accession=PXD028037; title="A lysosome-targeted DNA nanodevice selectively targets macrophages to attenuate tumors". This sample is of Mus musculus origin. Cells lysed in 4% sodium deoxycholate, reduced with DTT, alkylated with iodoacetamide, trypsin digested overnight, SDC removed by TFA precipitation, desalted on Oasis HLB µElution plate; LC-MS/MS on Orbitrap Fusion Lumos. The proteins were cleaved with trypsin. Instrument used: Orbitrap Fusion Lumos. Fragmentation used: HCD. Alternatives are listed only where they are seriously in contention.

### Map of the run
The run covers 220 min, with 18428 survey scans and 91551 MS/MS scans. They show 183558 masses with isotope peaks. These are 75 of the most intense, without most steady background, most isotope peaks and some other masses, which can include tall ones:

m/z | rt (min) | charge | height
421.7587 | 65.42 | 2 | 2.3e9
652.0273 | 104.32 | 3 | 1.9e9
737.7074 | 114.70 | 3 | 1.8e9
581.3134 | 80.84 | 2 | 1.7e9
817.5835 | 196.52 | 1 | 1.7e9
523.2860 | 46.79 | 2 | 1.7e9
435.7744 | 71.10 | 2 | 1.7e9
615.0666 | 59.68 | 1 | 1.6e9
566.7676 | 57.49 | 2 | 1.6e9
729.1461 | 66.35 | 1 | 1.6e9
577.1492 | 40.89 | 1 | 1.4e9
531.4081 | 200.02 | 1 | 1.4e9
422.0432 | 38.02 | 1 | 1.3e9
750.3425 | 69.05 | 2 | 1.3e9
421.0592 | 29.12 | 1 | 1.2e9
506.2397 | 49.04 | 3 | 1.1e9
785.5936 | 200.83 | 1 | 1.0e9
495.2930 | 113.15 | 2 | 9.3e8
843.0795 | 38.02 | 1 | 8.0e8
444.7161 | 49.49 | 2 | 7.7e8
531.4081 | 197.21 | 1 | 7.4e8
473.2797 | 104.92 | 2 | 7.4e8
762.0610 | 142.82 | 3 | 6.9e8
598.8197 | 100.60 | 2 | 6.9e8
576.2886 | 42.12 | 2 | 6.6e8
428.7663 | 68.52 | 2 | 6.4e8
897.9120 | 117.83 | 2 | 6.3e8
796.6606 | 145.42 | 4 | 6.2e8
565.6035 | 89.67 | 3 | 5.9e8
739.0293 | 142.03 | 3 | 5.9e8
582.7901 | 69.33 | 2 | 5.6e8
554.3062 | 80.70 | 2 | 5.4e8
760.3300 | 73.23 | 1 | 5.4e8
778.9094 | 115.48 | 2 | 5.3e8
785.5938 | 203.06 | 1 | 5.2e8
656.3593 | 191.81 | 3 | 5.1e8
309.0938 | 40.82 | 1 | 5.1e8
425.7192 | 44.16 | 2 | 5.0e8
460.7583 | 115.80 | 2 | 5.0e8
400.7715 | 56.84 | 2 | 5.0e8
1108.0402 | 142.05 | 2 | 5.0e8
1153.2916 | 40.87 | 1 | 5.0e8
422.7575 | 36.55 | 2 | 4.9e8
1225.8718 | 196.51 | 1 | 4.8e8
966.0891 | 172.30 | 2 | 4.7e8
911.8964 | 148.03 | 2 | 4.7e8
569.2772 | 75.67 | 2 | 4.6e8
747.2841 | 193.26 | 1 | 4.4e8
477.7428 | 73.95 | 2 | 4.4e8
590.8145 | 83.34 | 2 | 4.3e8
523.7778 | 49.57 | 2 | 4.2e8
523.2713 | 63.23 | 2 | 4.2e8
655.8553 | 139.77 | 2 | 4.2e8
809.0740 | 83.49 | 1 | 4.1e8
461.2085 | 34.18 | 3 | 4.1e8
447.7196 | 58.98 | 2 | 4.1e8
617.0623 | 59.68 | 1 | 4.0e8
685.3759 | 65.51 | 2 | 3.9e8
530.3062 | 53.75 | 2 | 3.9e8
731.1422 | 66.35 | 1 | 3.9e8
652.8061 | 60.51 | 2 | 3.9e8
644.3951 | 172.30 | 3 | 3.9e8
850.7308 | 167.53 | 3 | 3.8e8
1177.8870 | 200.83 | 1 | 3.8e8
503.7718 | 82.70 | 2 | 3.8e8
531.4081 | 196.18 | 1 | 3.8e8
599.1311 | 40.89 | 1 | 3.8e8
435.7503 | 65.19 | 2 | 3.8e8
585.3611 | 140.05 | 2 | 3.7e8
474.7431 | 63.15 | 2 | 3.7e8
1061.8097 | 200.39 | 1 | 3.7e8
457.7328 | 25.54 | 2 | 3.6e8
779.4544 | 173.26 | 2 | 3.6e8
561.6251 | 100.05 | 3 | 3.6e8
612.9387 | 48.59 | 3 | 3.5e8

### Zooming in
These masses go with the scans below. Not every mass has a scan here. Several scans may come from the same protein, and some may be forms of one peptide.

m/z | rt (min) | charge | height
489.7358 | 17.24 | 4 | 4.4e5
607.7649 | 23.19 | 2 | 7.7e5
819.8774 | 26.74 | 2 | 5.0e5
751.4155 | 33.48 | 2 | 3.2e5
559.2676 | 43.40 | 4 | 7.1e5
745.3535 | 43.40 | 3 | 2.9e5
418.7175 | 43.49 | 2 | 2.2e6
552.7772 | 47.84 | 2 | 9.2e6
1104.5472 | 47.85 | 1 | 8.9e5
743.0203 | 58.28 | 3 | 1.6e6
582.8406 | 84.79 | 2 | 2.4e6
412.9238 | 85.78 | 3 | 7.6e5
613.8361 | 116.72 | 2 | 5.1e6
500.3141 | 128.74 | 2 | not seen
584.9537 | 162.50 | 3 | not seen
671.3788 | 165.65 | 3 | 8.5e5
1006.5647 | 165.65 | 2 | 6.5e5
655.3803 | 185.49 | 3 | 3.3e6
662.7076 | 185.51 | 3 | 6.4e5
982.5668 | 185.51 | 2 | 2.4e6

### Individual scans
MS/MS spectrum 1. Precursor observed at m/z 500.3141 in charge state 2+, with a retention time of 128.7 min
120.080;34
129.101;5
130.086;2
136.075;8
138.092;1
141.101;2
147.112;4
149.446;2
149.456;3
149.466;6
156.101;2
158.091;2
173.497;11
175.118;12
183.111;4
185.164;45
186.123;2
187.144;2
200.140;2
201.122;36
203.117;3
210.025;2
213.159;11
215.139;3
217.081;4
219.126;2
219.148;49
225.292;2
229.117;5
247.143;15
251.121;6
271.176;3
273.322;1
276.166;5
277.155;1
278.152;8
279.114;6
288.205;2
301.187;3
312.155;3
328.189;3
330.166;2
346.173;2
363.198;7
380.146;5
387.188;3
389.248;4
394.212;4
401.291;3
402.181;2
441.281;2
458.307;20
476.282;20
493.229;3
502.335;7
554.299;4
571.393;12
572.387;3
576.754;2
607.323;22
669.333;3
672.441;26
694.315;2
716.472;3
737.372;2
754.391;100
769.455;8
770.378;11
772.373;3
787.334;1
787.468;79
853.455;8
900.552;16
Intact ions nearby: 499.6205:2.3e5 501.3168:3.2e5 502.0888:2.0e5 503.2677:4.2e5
Leading candidate: VLDTLGLLR
Estimated confidence: secure, 99%
Protein: Solute carrier family 4 (anion exchanger), member 1, adaptor protein (Slc4a1ap, E9Q585)
Fragment matches: 158.091: y1-NH3 | 175.118: y1 | 185.164: a2 | 213.159: b2 | 271.176: y2-NH3 | 288.205: y2 | 312.155: internal-LDT-H2O | 328.189: b3 | 330.166: internal-LDT | 387.188: internal-DTLG | 401.291: y3 | 441.281: y4-NH3 | 458.307: y4 | 571.393: y5 | 672.441: y6 | 769.455: y7-H2O | 787.468: y7 | 900.552: y8
Probably co-isolated: FVFMLSTR (2+), giving 247.143: b2 | 276.166: y2 | 363.198: y3 | 394.212: b3 | 476.282: y4 | 607.323: y5 | 754.391: y6 | 853.455: y7

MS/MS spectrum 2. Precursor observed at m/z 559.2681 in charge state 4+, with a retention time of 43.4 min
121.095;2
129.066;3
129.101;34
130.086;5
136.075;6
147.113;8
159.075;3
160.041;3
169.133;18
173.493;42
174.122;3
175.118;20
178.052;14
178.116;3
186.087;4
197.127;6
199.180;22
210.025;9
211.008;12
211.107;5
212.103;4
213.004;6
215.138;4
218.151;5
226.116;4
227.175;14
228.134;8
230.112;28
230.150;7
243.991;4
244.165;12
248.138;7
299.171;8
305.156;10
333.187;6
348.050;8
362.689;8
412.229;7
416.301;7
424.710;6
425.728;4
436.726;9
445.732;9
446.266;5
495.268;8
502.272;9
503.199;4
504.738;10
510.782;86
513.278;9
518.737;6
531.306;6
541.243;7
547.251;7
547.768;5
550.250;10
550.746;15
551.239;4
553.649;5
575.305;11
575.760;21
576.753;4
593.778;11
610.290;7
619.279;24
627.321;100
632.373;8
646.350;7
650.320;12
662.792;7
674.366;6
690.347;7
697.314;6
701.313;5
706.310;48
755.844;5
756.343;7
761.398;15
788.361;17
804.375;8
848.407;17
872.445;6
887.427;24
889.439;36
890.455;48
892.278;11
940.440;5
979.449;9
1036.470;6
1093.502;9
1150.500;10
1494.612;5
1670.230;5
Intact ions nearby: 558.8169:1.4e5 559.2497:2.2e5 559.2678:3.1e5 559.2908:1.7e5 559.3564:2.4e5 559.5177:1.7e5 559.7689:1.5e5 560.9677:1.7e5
Leading candidate: RSPATNPVSSSGGGMSDDDKIR
Estimated confidence: secure, 99%
Protein: Conserved oligomeric Golgi complex subunit 2 (Cog2, Q921L5)
Fragment matches: 175.118: y1 | 248.138: b5-H2O 2+ | 305.156: b6-H2O 2+ | 362.689: b7 2+ | 412.229: b4 | 416.301: y3 | 424.710: y7 2+ | 495.268: b5-H2O | 513.278: b5 | 518.737: y9 2+ | 547.251: y10 2+ | 575.760: y11 2+ | 610.290: b6-NH3 | 619.279: y12 2+ | 627.321: b6 | 646.350: y5 | 662.792: y13 2+ | 706.310: y14 2+ | 755.844: y15 2+ | 756.343: y15 2+ iso1 | 804.375: y16 2+ | 848.407: y7 | 979.449: y8 | 1036.470: y9 | 1093.502: y10 | 1150.500: y11

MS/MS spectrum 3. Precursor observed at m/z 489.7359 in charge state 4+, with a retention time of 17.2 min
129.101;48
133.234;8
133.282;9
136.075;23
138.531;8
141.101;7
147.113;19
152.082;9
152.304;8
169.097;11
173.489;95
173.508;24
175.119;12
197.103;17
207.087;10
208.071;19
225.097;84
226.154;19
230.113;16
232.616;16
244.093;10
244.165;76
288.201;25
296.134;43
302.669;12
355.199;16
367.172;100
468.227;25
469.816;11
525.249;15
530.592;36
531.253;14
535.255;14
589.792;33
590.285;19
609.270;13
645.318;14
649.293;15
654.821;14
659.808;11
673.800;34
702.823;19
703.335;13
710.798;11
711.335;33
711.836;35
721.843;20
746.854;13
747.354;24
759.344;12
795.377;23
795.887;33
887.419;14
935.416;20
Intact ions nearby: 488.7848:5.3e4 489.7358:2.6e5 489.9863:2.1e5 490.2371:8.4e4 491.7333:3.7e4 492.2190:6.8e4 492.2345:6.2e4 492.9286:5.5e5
Leading candidate: SHAAPANEYKQDRDEPK
Estimated confidence: secure, 99%
Protein: Solute carrier family 4 (anion exchanger), member 1, adaptor protein (Slc4a1ap, E9Q585)
Fragment matches: 129.101: y1-H2O | 136.075: imm(Y) | 141.101: internal-AP-CO | 147.113: y1 | 169.097: internal-AP | 197.103: a2 | 207.087: b2-H2O | 225.097: b2 | 226.154: y2-H2O | 232.616: b5 2+ | 244.093: internal-NE | 244.165: y2 | 296.134: b3 | 355.199: y3-H2O | 367.172: b4 | 530.592: y13 3+ | 535.255: b6 | 589.792: y9 2+ | 590.285: b11-H2O 2+ | 702.823: y11-NH3 2+ | 703.335: internal-PANEYK | 711.335: y11 2+ | 711.836: y11 2+ iso1 | 746.854: y12 2+ | 795.377: y13 2+ | 887.419: y7

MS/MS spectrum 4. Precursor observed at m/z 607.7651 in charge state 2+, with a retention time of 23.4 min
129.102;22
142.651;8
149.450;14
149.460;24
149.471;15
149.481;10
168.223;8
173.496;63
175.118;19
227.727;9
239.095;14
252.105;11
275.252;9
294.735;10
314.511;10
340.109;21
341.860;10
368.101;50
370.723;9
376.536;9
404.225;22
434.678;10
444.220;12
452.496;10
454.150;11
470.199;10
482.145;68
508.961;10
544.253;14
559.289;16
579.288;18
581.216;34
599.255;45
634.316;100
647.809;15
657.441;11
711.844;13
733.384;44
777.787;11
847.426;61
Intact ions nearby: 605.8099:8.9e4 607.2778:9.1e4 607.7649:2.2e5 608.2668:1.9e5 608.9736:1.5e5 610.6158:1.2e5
Leading candidate: C(+39.99)SHNVTETQR
Estimated confidence: favoured, 70%
Competing matches: another sequence or form - outside chance, 30%
Protein: Inhibitor of nuclear factor kappa-B kinase subunit epsilon (Ikbke, Q9R0T8), if the peptide is right
Fragment matches: 175.118: y1 | 340.109: a3 | 368.101: b3 | 404.225: y3 | 454.150: a4 | 482.145: b4 | 581.216: b5 | 599.255: precursor-NH3 2+ | 634.316: y5 | 733.384: y6 | 847.426: y7

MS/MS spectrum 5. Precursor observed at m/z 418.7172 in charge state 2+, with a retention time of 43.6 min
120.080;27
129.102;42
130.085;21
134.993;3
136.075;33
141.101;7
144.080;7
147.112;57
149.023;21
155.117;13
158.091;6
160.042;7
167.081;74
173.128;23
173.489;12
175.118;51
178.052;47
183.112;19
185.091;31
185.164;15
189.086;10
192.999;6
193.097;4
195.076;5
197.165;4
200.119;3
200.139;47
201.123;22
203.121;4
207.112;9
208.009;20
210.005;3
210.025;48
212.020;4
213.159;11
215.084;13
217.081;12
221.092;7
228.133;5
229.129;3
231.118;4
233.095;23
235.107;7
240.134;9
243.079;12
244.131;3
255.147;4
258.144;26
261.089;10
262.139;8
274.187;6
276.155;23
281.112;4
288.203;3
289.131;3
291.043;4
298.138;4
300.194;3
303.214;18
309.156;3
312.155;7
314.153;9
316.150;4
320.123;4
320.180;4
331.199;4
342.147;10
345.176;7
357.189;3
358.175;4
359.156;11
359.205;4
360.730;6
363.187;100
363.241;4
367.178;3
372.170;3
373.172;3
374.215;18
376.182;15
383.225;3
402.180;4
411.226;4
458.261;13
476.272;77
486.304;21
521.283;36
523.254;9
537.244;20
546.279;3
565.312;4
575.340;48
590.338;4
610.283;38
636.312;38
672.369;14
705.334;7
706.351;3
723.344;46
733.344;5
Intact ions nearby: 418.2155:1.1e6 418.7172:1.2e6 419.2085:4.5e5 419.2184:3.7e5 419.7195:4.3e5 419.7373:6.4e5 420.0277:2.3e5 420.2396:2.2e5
Leading candidate: LSDFGAAR
Estimated confidence: secure, 98%
Protein: Inhibitor of nuclear factor kappa-B kinase subunit epsilon (Ikbke, Q9R0T8)
Fragment matches: 120.080: imm(F) | 158.091: y1-NH3 | 173.128: a2 | 175.118: y1 | 183.112: b2-H2O | 201.123: b2 | 229.129: y2-NH3 | 298.138: b3-H2O | 316.150: b3 | 357.189: y4-NH3 | 374.215: y4 | 521.283: y5 | 636.312: y6 | 705.334: y7-H2O | 723.344: y7

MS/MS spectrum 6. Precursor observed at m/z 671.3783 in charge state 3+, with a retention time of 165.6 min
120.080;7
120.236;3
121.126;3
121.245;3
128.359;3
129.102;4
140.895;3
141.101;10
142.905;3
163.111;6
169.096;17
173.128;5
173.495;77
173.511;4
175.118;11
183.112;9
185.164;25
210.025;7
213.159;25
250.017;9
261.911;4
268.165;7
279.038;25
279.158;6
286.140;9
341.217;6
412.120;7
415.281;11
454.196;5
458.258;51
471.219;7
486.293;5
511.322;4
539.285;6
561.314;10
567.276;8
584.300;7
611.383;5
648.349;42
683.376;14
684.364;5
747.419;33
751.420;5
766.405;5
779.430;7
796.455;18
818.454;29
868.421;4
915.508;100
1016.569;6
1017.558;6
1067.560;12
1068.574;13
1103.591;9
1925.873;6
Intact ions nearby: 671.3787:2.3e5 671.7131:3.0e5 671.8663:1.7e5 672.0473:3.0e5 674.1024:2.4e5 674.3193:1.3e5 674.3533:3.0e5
Leading candidate: LVIGQN(+0.98)GILSTPAVSC(+57.02)IIR
Estimated confidence: probable, 95%
Protein: Phosphoglucomutase-1 (Pgm1, Q9D0F9)
Fragment matches: 141.101: internal-PA-CO | 169.096: internal-PA | 175.118: y1 | 185.164: a2 | 213.159: b2 | 268.165: internal-PAV | 286.140: internal-N(+0.98)GI | 458.258: y8 2+ | 511.322: b5 | 561.314: y4 | 648.349: y5 | 683.376: b7 | 747.419: y6 | 751.420: y14 2+ | 779.430: b8-NH3 | 796.455: b8 | 818.454: y7 | 915.508: y8 | 1016.569: y9 | 1103.591: y10

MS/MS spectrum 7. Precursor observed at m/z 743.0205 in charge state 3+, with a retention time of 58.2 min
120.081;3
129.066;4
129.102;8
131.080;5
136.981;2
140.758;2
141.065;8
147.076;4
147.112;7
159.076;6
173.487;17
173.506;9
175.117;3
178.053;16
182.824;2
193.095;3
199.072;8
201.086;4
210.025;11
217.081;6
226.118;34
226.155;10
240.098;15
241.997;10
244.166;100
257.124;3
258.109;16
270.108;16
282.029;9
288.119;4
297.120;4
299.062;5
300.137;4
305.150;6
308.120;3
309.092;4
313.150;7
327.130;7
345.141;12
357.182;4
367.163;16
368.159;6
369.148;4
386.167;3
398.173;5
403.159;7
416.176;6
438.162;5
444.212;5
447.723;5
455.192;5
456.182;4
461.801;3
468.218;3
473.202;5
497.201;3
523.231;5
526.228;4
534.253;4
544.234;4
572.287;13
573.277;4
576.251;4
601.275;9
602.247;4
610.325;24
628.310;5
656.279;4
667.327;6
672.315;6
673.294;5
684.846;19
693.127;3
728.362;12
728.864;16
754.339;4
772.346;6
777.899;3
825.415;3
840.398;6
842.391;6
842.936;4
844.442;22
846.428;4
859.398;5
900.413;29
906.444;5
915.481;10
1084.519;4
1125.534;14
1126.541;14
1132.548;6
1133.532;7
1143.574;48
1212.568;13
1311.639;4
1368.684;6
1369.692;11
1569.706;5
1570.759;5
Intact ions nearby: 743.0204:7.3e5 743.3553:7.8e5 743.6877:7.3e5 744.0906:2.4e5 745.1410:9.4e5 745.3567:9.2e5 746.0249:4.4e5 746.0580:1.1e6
Leading candidate: ASEQGAEVSPQPMAPHPGPDPK
Estimated confidence: secure, 99%
Protein: Inhibitor of nuclear factor kappa-B kinase subunit epsilon (Ikbke, Q9R0T8)
Fragment matches: 129.066: internal-GA | 129.102: y1-H2O | 131.080: a2 | 141.065: b2-H2O | 147.112: y1 | 159.076: b2 | 199.072: internal-SE-H2O | 201.086: internal-AE | 217.081: internal-SE | 226.118: internal-PQ | 226.155: y2-H2O | 240.098: internal-EQ-H2O | 244.166: y2 | 257.124: internal-QGA | 258.109: internal-EQ | 270.108: b3-H2O | 288.119: b3 | 300.137: internal-PMA | 313.150: internal-SPQ | 327.130: internal-SEQ-H2O | 345.141: internal-SEQ | 367.163: internal-PGPD | 386.167: internal-EQGA | 398.173: b4-H2O | 416.176: b4 | 455.192: b5-H2O | 473.202: b5 | 526.228: b6-H2O | 534.253: internal-PMAPH | 544.234: b6 | 572.287: y11 2+ | 601.275: internal-PHPGPD | 610.325: y6 | 684.846: y13 2+ | 728.362: y14 2+ | 728.864: y14 2+ iso1 | 754.339: b8-H2O | 772.346: b8 | 777.899: y15 2+ | 844.442: y8 | 906.444: y18 2+ | 915.481: y9 | 1125.534: y11-H2O | 1126.541: y11-NH3 | 1143.574: y11 | 1368.684: y13

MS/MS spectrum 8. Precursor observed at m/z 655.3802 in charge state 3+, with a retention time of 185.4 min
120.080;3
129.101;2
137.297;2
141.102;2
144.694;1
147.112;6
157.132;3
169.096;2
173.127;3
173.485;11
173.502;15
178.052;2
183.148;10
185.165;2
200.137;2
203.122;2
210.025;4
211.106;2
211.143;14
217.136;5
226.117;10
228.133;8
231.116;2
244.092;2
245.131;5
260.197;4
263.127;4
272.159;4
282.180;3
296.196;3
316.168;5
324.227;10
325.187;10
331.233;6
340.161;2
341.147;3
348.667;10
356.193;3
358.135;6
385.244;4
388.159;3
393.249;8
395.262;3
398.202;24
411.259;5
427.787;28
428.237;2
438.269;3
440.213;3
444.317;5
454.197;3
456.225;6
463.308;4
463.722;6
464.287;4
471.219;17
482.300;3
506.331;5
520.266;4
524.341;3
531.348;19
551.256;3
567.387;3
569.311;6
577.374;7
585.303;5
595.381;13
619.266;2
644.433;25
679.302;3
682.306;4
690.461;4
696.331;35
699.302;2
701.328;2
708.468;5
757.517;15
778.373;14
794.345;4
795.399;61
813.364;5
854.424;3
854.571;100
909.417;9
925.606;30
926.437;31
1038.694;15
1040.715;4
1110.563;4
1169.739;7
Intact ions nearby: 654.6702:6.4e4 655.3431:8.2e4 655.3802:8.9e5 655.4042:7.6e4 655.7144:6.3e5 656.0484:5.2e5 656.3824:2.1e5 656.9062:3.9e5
Leading candidate: INQDPQVMLAPLISIALK
Estimated confidence: secure, 99%
Protein: Phosphoglucomutase-1 (Pgm1, Q9D0F9)
Fragment matches: 129.101: y1-H2O | 141.102: internal-AP-CO | 147.112: y1 | 169.096: internal-AP | 183.148: internal-PL-CO | 200.137: a2 | 203.122: internal-VM-CO | 211.106: b2-NH3 | 211.143: internal-PL | 217.136: internal-ML-CO | 226.117: internal-PQ | 228.133: b2 | 231.116: internal-VM | 244.092: internal-QD | 245.131: internal-ML | 260.197: y2 | 272.159: internal-SIA | 282.180: internal-LAP | 316.168: internal-MLA | 324.227: internal-PLI | 325.187: internal-PQV | 331.233: y3 | 341.147: internal-QDP | 356.193: b3 | 358.135: internal-NQD | 385.244: internal-ISIA | 395.262: internal-LAPL | 411.259: internal-PLIS | 427.787: y8 2+ | 440.213: internal-DPQV | 444.317: y4 | 454.197: b4-NH3 | 456.225: internal-PQVM | 463.308: y9 2+ | 471.219: b4 | 524.341: internal-PLISI | 531.348: y5 | 569.311: internal-PQVML | 595.381: internal-PLISIA | 644.433: y6 | 679.302: b6-NH3 | 696.331: b6 | 757.517: y7 | 778.373: b7-NH3 | 795.399: b7 | 854.571: y8 | 909.417: b8-NH3 | 925.606: y9 | 926.437: b8 | 1038.694: y10 | 1110.563: b10 | 1169.739: y11

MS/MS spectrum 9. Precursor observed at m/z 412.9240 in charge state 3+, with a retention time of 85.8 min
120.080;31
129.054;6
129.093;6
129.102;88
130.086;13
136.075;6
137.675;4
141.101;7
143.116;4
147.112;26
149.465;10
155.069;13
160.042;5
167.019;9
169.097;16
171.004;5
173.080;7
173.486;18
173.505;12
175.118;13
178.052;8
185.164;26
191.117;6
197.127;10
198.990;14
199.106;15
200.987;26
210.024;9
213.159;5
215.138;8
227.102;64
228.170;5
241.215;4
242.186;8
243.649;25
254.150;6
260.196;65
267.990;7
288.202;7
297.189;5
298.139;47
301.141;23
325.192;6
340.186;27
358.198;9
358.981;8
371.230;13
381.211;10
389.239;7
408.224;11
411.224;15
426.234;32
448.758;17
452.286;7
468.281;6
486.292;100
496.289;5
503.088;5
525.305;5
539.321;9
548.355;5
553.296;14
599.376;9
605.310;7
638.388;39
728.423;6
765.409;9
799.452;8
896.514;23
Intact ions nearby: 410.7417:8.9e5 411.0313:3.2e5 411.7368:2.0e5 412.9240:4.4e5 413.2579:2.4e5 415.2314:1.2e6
Leading candidate: LVKPAEIPELK
Estimated confidence: secure, 99%
Protein: Solute carrier family 4 (anion exchanger), member 1, adaptor protein (Slc4a1ap, E9Q585)
Fragment matches: 129.102: y1-H2O | 130.086: y1-NH3 | 147.112: y1 | 185.164: a2 | 213.159: b2 | 242.186: y2-H2O | 243.649: y4 2+ | 260.196: y2 | 298.139: internal-PAE | 340.186: internal-EIP | 371.230: y3-H2O | 389.239: y3 | 411.224: internal-PAEI | 426.234: internal-KPAE | 448.758: y8 2+ | 468.281: y4-H2O | 486.292: y4 | 599.376: y5 | 638.388: b6 | 728.423: y6 | 799.452: y7 | 896.514: y8

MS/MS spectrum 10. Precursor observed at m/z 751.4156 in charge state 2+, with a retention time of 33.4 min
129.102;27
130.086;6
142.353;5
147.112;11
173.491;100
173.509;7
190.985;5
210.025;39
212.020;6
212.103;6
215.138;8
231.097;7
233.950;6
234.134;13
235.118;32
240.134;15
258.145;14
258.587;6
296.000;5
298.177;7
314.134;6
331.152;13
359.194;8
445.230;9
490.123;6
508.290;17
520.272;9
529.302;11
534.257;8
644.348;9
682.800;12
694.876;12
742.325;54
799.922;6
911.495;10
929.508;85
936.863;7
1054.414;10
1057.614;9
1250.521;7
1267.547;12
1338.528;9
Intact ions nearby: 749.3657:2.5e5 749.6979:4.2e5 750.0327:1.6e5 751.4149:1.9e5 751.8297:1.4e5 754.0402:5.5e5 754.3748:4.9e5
Leading candidate: ITTEKPAGAISGTQK
Estimated confidence: probable, 90%
Protein: Inhibitor of nuclear factor kappa-B kinase subunit epsilon (Ikbke, Q9R0T8)
Fragment matches: 129.102: y1-H2O | 130.086: y1-NH3 | 147.112: y1 | 215.138: b2 | 258.145: y2-NH3 | 298.177: b3-H2O | 359.194: y3-NH3 | 445.230: b4 | 520.272: y5 | 529.302: y11 2+ | 644.348: y13 2+ | 694.876: y14 2+ | 911.495: y10-H2O | 929.508: y10 | 1057.614: y11

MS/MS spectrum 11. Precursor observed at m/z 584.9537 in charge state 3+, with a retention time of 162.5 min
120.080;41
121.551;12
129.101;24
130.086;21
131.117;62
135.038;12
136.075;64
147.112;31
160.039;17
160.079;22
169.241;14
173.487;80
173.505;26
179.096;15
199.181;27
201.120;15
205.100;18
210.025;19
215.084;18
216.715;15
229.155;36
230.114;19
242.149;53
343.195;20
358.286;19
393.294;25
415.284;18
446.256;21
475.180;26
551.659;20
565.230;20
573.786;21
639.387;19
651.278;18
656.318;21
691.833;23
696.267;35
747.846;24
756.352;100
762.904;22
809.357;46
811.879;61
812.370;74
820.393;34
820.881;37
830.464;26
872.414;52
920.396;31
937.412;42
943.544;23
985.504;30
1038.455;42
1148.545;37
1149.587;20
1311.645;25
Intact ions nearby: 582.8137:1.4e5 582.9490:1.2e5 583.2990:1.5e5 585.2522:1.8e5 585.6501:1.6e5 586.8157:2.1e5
Leading candidate: LQEAYYIFQELADK with a sodium ion in place of a proton (+21.982 Da); the site is not settled
Estimated confidence: probable, 90%
Protein: Coatomer subunit epsilon (Cope, O89079)
Fragment matches: 120.080: imm(F) | 129.101: y1-H2O | 130.086: y1-NH3 | 136.075: imm(Y) | 147.112: y1 | 242.149: b2 | 343.195: a3 | 446.256: y4 | 656.318: y10 2+ | 691.833: y11 2+ | 747.846: y12-NH3 2+ | 756.352: y12 2+ | 811.879: y13-NH3 2+ | 820.393: y13 2+ | 872.414: y7 | 985.504: y8 | 1148.545: y9 | 1311.645: y10

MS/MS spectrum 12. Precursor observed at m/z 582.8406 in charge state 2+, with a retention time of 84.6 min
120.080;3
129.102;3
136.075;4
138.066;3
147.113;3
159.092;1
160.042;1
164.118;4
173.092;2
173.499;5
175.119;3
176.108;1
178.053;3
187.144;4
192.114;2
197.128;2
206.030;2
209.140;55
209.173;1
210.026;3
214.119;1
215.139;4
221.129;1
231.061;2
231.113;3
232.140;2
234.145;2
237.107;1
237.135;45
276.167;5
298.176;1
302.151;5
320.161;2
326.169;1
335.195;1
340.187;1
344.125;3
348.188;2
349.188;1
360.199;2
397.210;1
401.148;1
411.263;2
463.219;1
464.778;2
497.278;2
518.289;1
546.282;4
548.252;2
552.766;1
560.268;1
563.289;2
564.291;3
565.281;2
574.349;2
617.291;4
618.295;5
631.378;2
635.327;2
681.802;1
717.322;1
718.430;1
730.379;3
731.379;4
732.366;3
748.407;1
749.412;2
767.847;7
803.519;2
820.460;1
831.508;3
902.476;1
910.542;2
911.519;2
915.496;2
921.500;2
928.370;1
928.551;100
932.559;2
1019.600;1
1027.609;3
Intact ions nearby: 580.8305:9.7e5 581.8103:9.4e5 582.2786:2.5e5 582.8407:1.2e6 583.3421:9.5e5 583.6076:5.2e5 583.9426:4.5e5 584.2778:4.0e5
Leading candidate: HVPSLILETR
Estimated confidence: secure, 99%
Protein: Acetoacetyl-CoA synthetase (Aacs, Q9D2R0)
Fragment matches: 175.119: y1 | 197.128: internal-VP | 209.140: a2 | 237.135: b2 | 276.167: y2 | 298.176: internal-PSL | 411.263: internal-PSLI | 464.778: y8 2+ | 518.289: y4 | 631.378: y5 | 910.542: y8-H2O | 911.519: y8-NH3 | 928.551: y8 | 1027.609: y9

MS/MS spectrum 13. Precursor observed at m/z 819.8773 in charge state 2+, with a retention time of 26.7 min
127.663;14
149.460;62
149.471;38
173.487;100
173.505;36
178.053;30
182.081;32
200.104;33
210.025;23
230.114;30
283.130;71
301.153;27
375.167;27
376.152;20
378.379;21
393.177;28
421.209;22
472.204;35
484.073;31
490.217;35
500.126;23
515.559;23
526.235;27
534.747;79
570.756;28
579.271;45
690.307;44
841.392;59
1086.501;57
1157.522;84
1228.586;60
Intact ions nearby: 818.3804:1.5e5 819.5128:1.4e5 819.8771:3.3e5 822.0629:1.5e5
Leading candidate: NRQENAQSSAAAQTY
Estimated confidence: probable, 90%
Protein: Linker for activation of T-cells family member 2 (Lat2, Q9JHL0)
Fragment matches: 182.081: y1 | 200.104: internal-AQ | 230.114: internal-QT | 283.130: y2 | 301.153: internal-AQT | 393.177: y3-H2O | 534.747: b10-H2O 2+ | 570.756: b11-NH3 2+ | 579.271: b11 2+ | 841.392: b7 | 1086.501: b10 | 1157.522: b11 | 1228.586: b12

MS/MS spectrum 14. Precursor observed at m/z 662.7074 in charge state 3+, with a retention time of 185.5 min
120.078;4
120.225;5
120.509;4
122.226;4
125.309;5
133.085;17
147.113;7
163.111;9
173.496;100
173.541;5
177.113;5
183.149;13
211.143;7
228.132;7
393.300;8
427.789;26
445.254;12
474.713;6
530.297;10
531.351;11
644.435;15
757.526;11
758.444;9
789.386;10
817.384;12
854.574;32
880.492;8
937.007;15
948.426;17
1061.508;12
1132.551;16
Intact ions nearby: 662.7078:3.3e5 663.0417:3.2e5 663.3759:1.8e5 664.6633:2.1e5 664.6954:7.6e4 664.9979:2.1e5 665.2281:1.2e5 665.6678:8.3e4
Against scan 8, this peptide measures about 21.98 Da heavier. Shared peaks include scan 8's b2, y1, y5, y6, y7, y8 and y8 2+. Shifted by that mass: scan 8's b7 to 817.384, b8 to 948.426, b10 to 1132.551.
Leading candidate: INQDPQVMLAPLISIALK with a sodium ion in place of a proton (+21.982 Da) (unlocalised)
Estimated confidence: probable, 90%
Protein: Phosphoglucomutase-1 (Pgm1, Q9D0F9)
Fragment matches: 147.113: y1 | 183.149: internal-PL-CO | 211.143: internal-PL | 228.132: b2 | 427.789: y8 2+ | 531.351: y5 | 644.435: y6 | 757.526: y7 | 789.386: a7 | 817.384: b7 | 854.574: y8 | 937.007: y17 2+ | 948.426: b8 | 1061.508: b9 | 1132.551: b10

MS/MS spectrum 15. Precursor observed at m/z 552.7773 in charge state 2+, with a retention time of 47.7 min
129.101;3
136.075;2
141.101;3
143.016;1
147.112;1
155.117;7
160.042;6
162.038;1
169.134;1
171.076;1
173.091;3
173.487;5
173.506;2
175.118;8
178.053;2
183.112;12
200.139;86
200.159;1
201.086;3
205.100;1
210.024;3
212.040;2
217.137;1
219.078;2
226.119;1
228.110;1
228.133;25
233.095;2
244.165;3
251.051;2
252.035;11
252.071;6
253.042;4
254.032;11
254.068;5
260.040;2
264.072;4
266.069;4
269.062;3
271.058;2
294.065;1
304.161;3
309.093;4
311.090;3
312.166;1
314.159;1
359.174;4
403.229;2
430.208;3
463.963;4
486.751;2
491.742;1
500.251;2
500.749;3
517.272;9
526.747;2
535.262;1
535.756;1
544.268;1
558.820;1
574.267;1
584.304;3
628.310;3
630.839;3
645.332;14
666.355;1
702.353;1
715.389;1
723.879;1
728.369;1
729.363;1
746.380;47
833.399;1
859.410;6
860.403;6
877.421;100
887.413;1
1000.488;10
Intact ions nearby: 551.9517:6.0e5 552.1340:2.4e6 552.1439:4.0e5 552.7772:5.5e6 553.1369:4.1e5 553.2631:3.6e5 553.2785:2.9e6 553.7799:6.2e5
Leading candidate: NIMTQNVER
Estimated confidence: secure, 99%
Protein: Vesicle-associated membrane protein 8 (Vamp8, O70404)
Fragment matches: 175.118: y1 | 200.139: a2 | 205.100: internal-MT-CO | 228.133: b2 | 233.095: internal-MT | 304.161: y2 | 314.159: y5-H2O 2+ | 359.174: b3 | 403.229: y3 | 430.208: y7-H2O 2+ | 486.751: y8-H2O 2+ | 500.251: y4-NH3 | 517.272: y4 | 544.268: precursor-NH3 2+ | 628.310: y5-NH3 | 645.332: y5 | 728.369: y6-H2O | 746.380: y6 | 859.410: y7-H2O | 877.421: y7

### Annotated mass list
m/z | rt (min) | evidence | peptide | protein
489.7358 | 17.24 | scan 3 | SHAAPANEYKQDRDEPK | Slc4a1ap
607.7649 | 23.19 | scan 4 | C(+39.99)SHNVTETQR (uncertain) | Ikbke, if the peptide is right
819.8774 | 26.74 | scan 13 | NRQENAQSSAAAQTY | Lat2
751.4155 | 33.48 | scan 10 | ITTEKPAGAISGTQK | Ikbke
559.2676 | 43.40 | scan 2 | RSPATNPVSSSGGGMSDDDKIR | Cog2
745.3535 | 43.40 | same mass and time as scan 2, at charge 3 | RSPATNPVSSSGGGMSDDDKIR | Cog2
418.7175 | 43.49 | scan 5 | LSDFGAAR | Ikbke
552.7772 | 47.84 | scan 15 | NIMTQNVER | Vamp8
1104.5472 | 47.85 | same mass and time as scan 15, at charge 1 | NIMTQNVER | Vamp8
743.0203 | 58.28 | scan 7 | ASEQGAEVSPQPMAPHPGPDPK | Ikbke
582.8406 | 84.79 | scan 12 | HVPSLILETR | Aacs
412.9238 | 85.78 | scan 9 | LVKPAEIPELK | Slc4a1ap
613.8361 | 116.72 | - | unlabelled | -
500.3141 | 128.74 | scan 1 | VLDTLGLLR | Slc4a1ap
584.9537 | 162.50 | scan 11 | LQEAYYIFQELADK with a sodium ion in place of a proton (+21.982 Da) (unlocalised) | Cope
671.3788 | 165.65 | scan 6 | LVIGQN(+0.98)GILSTPAVSC(+57.02)IIR | Pgm1
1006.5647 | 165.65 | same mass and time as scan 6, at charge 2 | LVIGQN(+0.98)GILSTPAVSC(+57.02)IIR | Pgm1
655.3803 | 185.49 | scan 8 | INQDPQVMLAPLISIALK | Pgm1
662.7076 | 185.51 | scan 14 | INQDPQVMLAPLISIALK + a sodium ion in place of a proton (+21.982 Da) (site open) | Pgm1
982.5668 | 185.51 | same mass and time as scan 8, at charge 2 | INQDPQVMLAPLISIALK | Pgm1

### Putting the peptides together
- Scans 1, 3 and 9: 3 peptides of Solute carrier family 4 (anion exchanger), member 1, adaptor protein (Slc4a1ap, E9Q585). These scans cover residues 383-391, 523-533 and 651-667 of its 715 residues.
- Scans 5, 7 and 10: 3 peptides of Inhibitor of nuclear factor kappa-B kinase subunit epsilon (Ikbke, Q9R0T8). These scans cover residues 155-162, 237-251 and 657-678 of its 717 residues. Scan 4 may belong here too.
- Scans 6, 8 and 14: 2 peptides of Phosphoglucomutase-1 (Pgm1, Q9D0F9). These scans cover residues 86-104 and 528-545 of its 562 residues.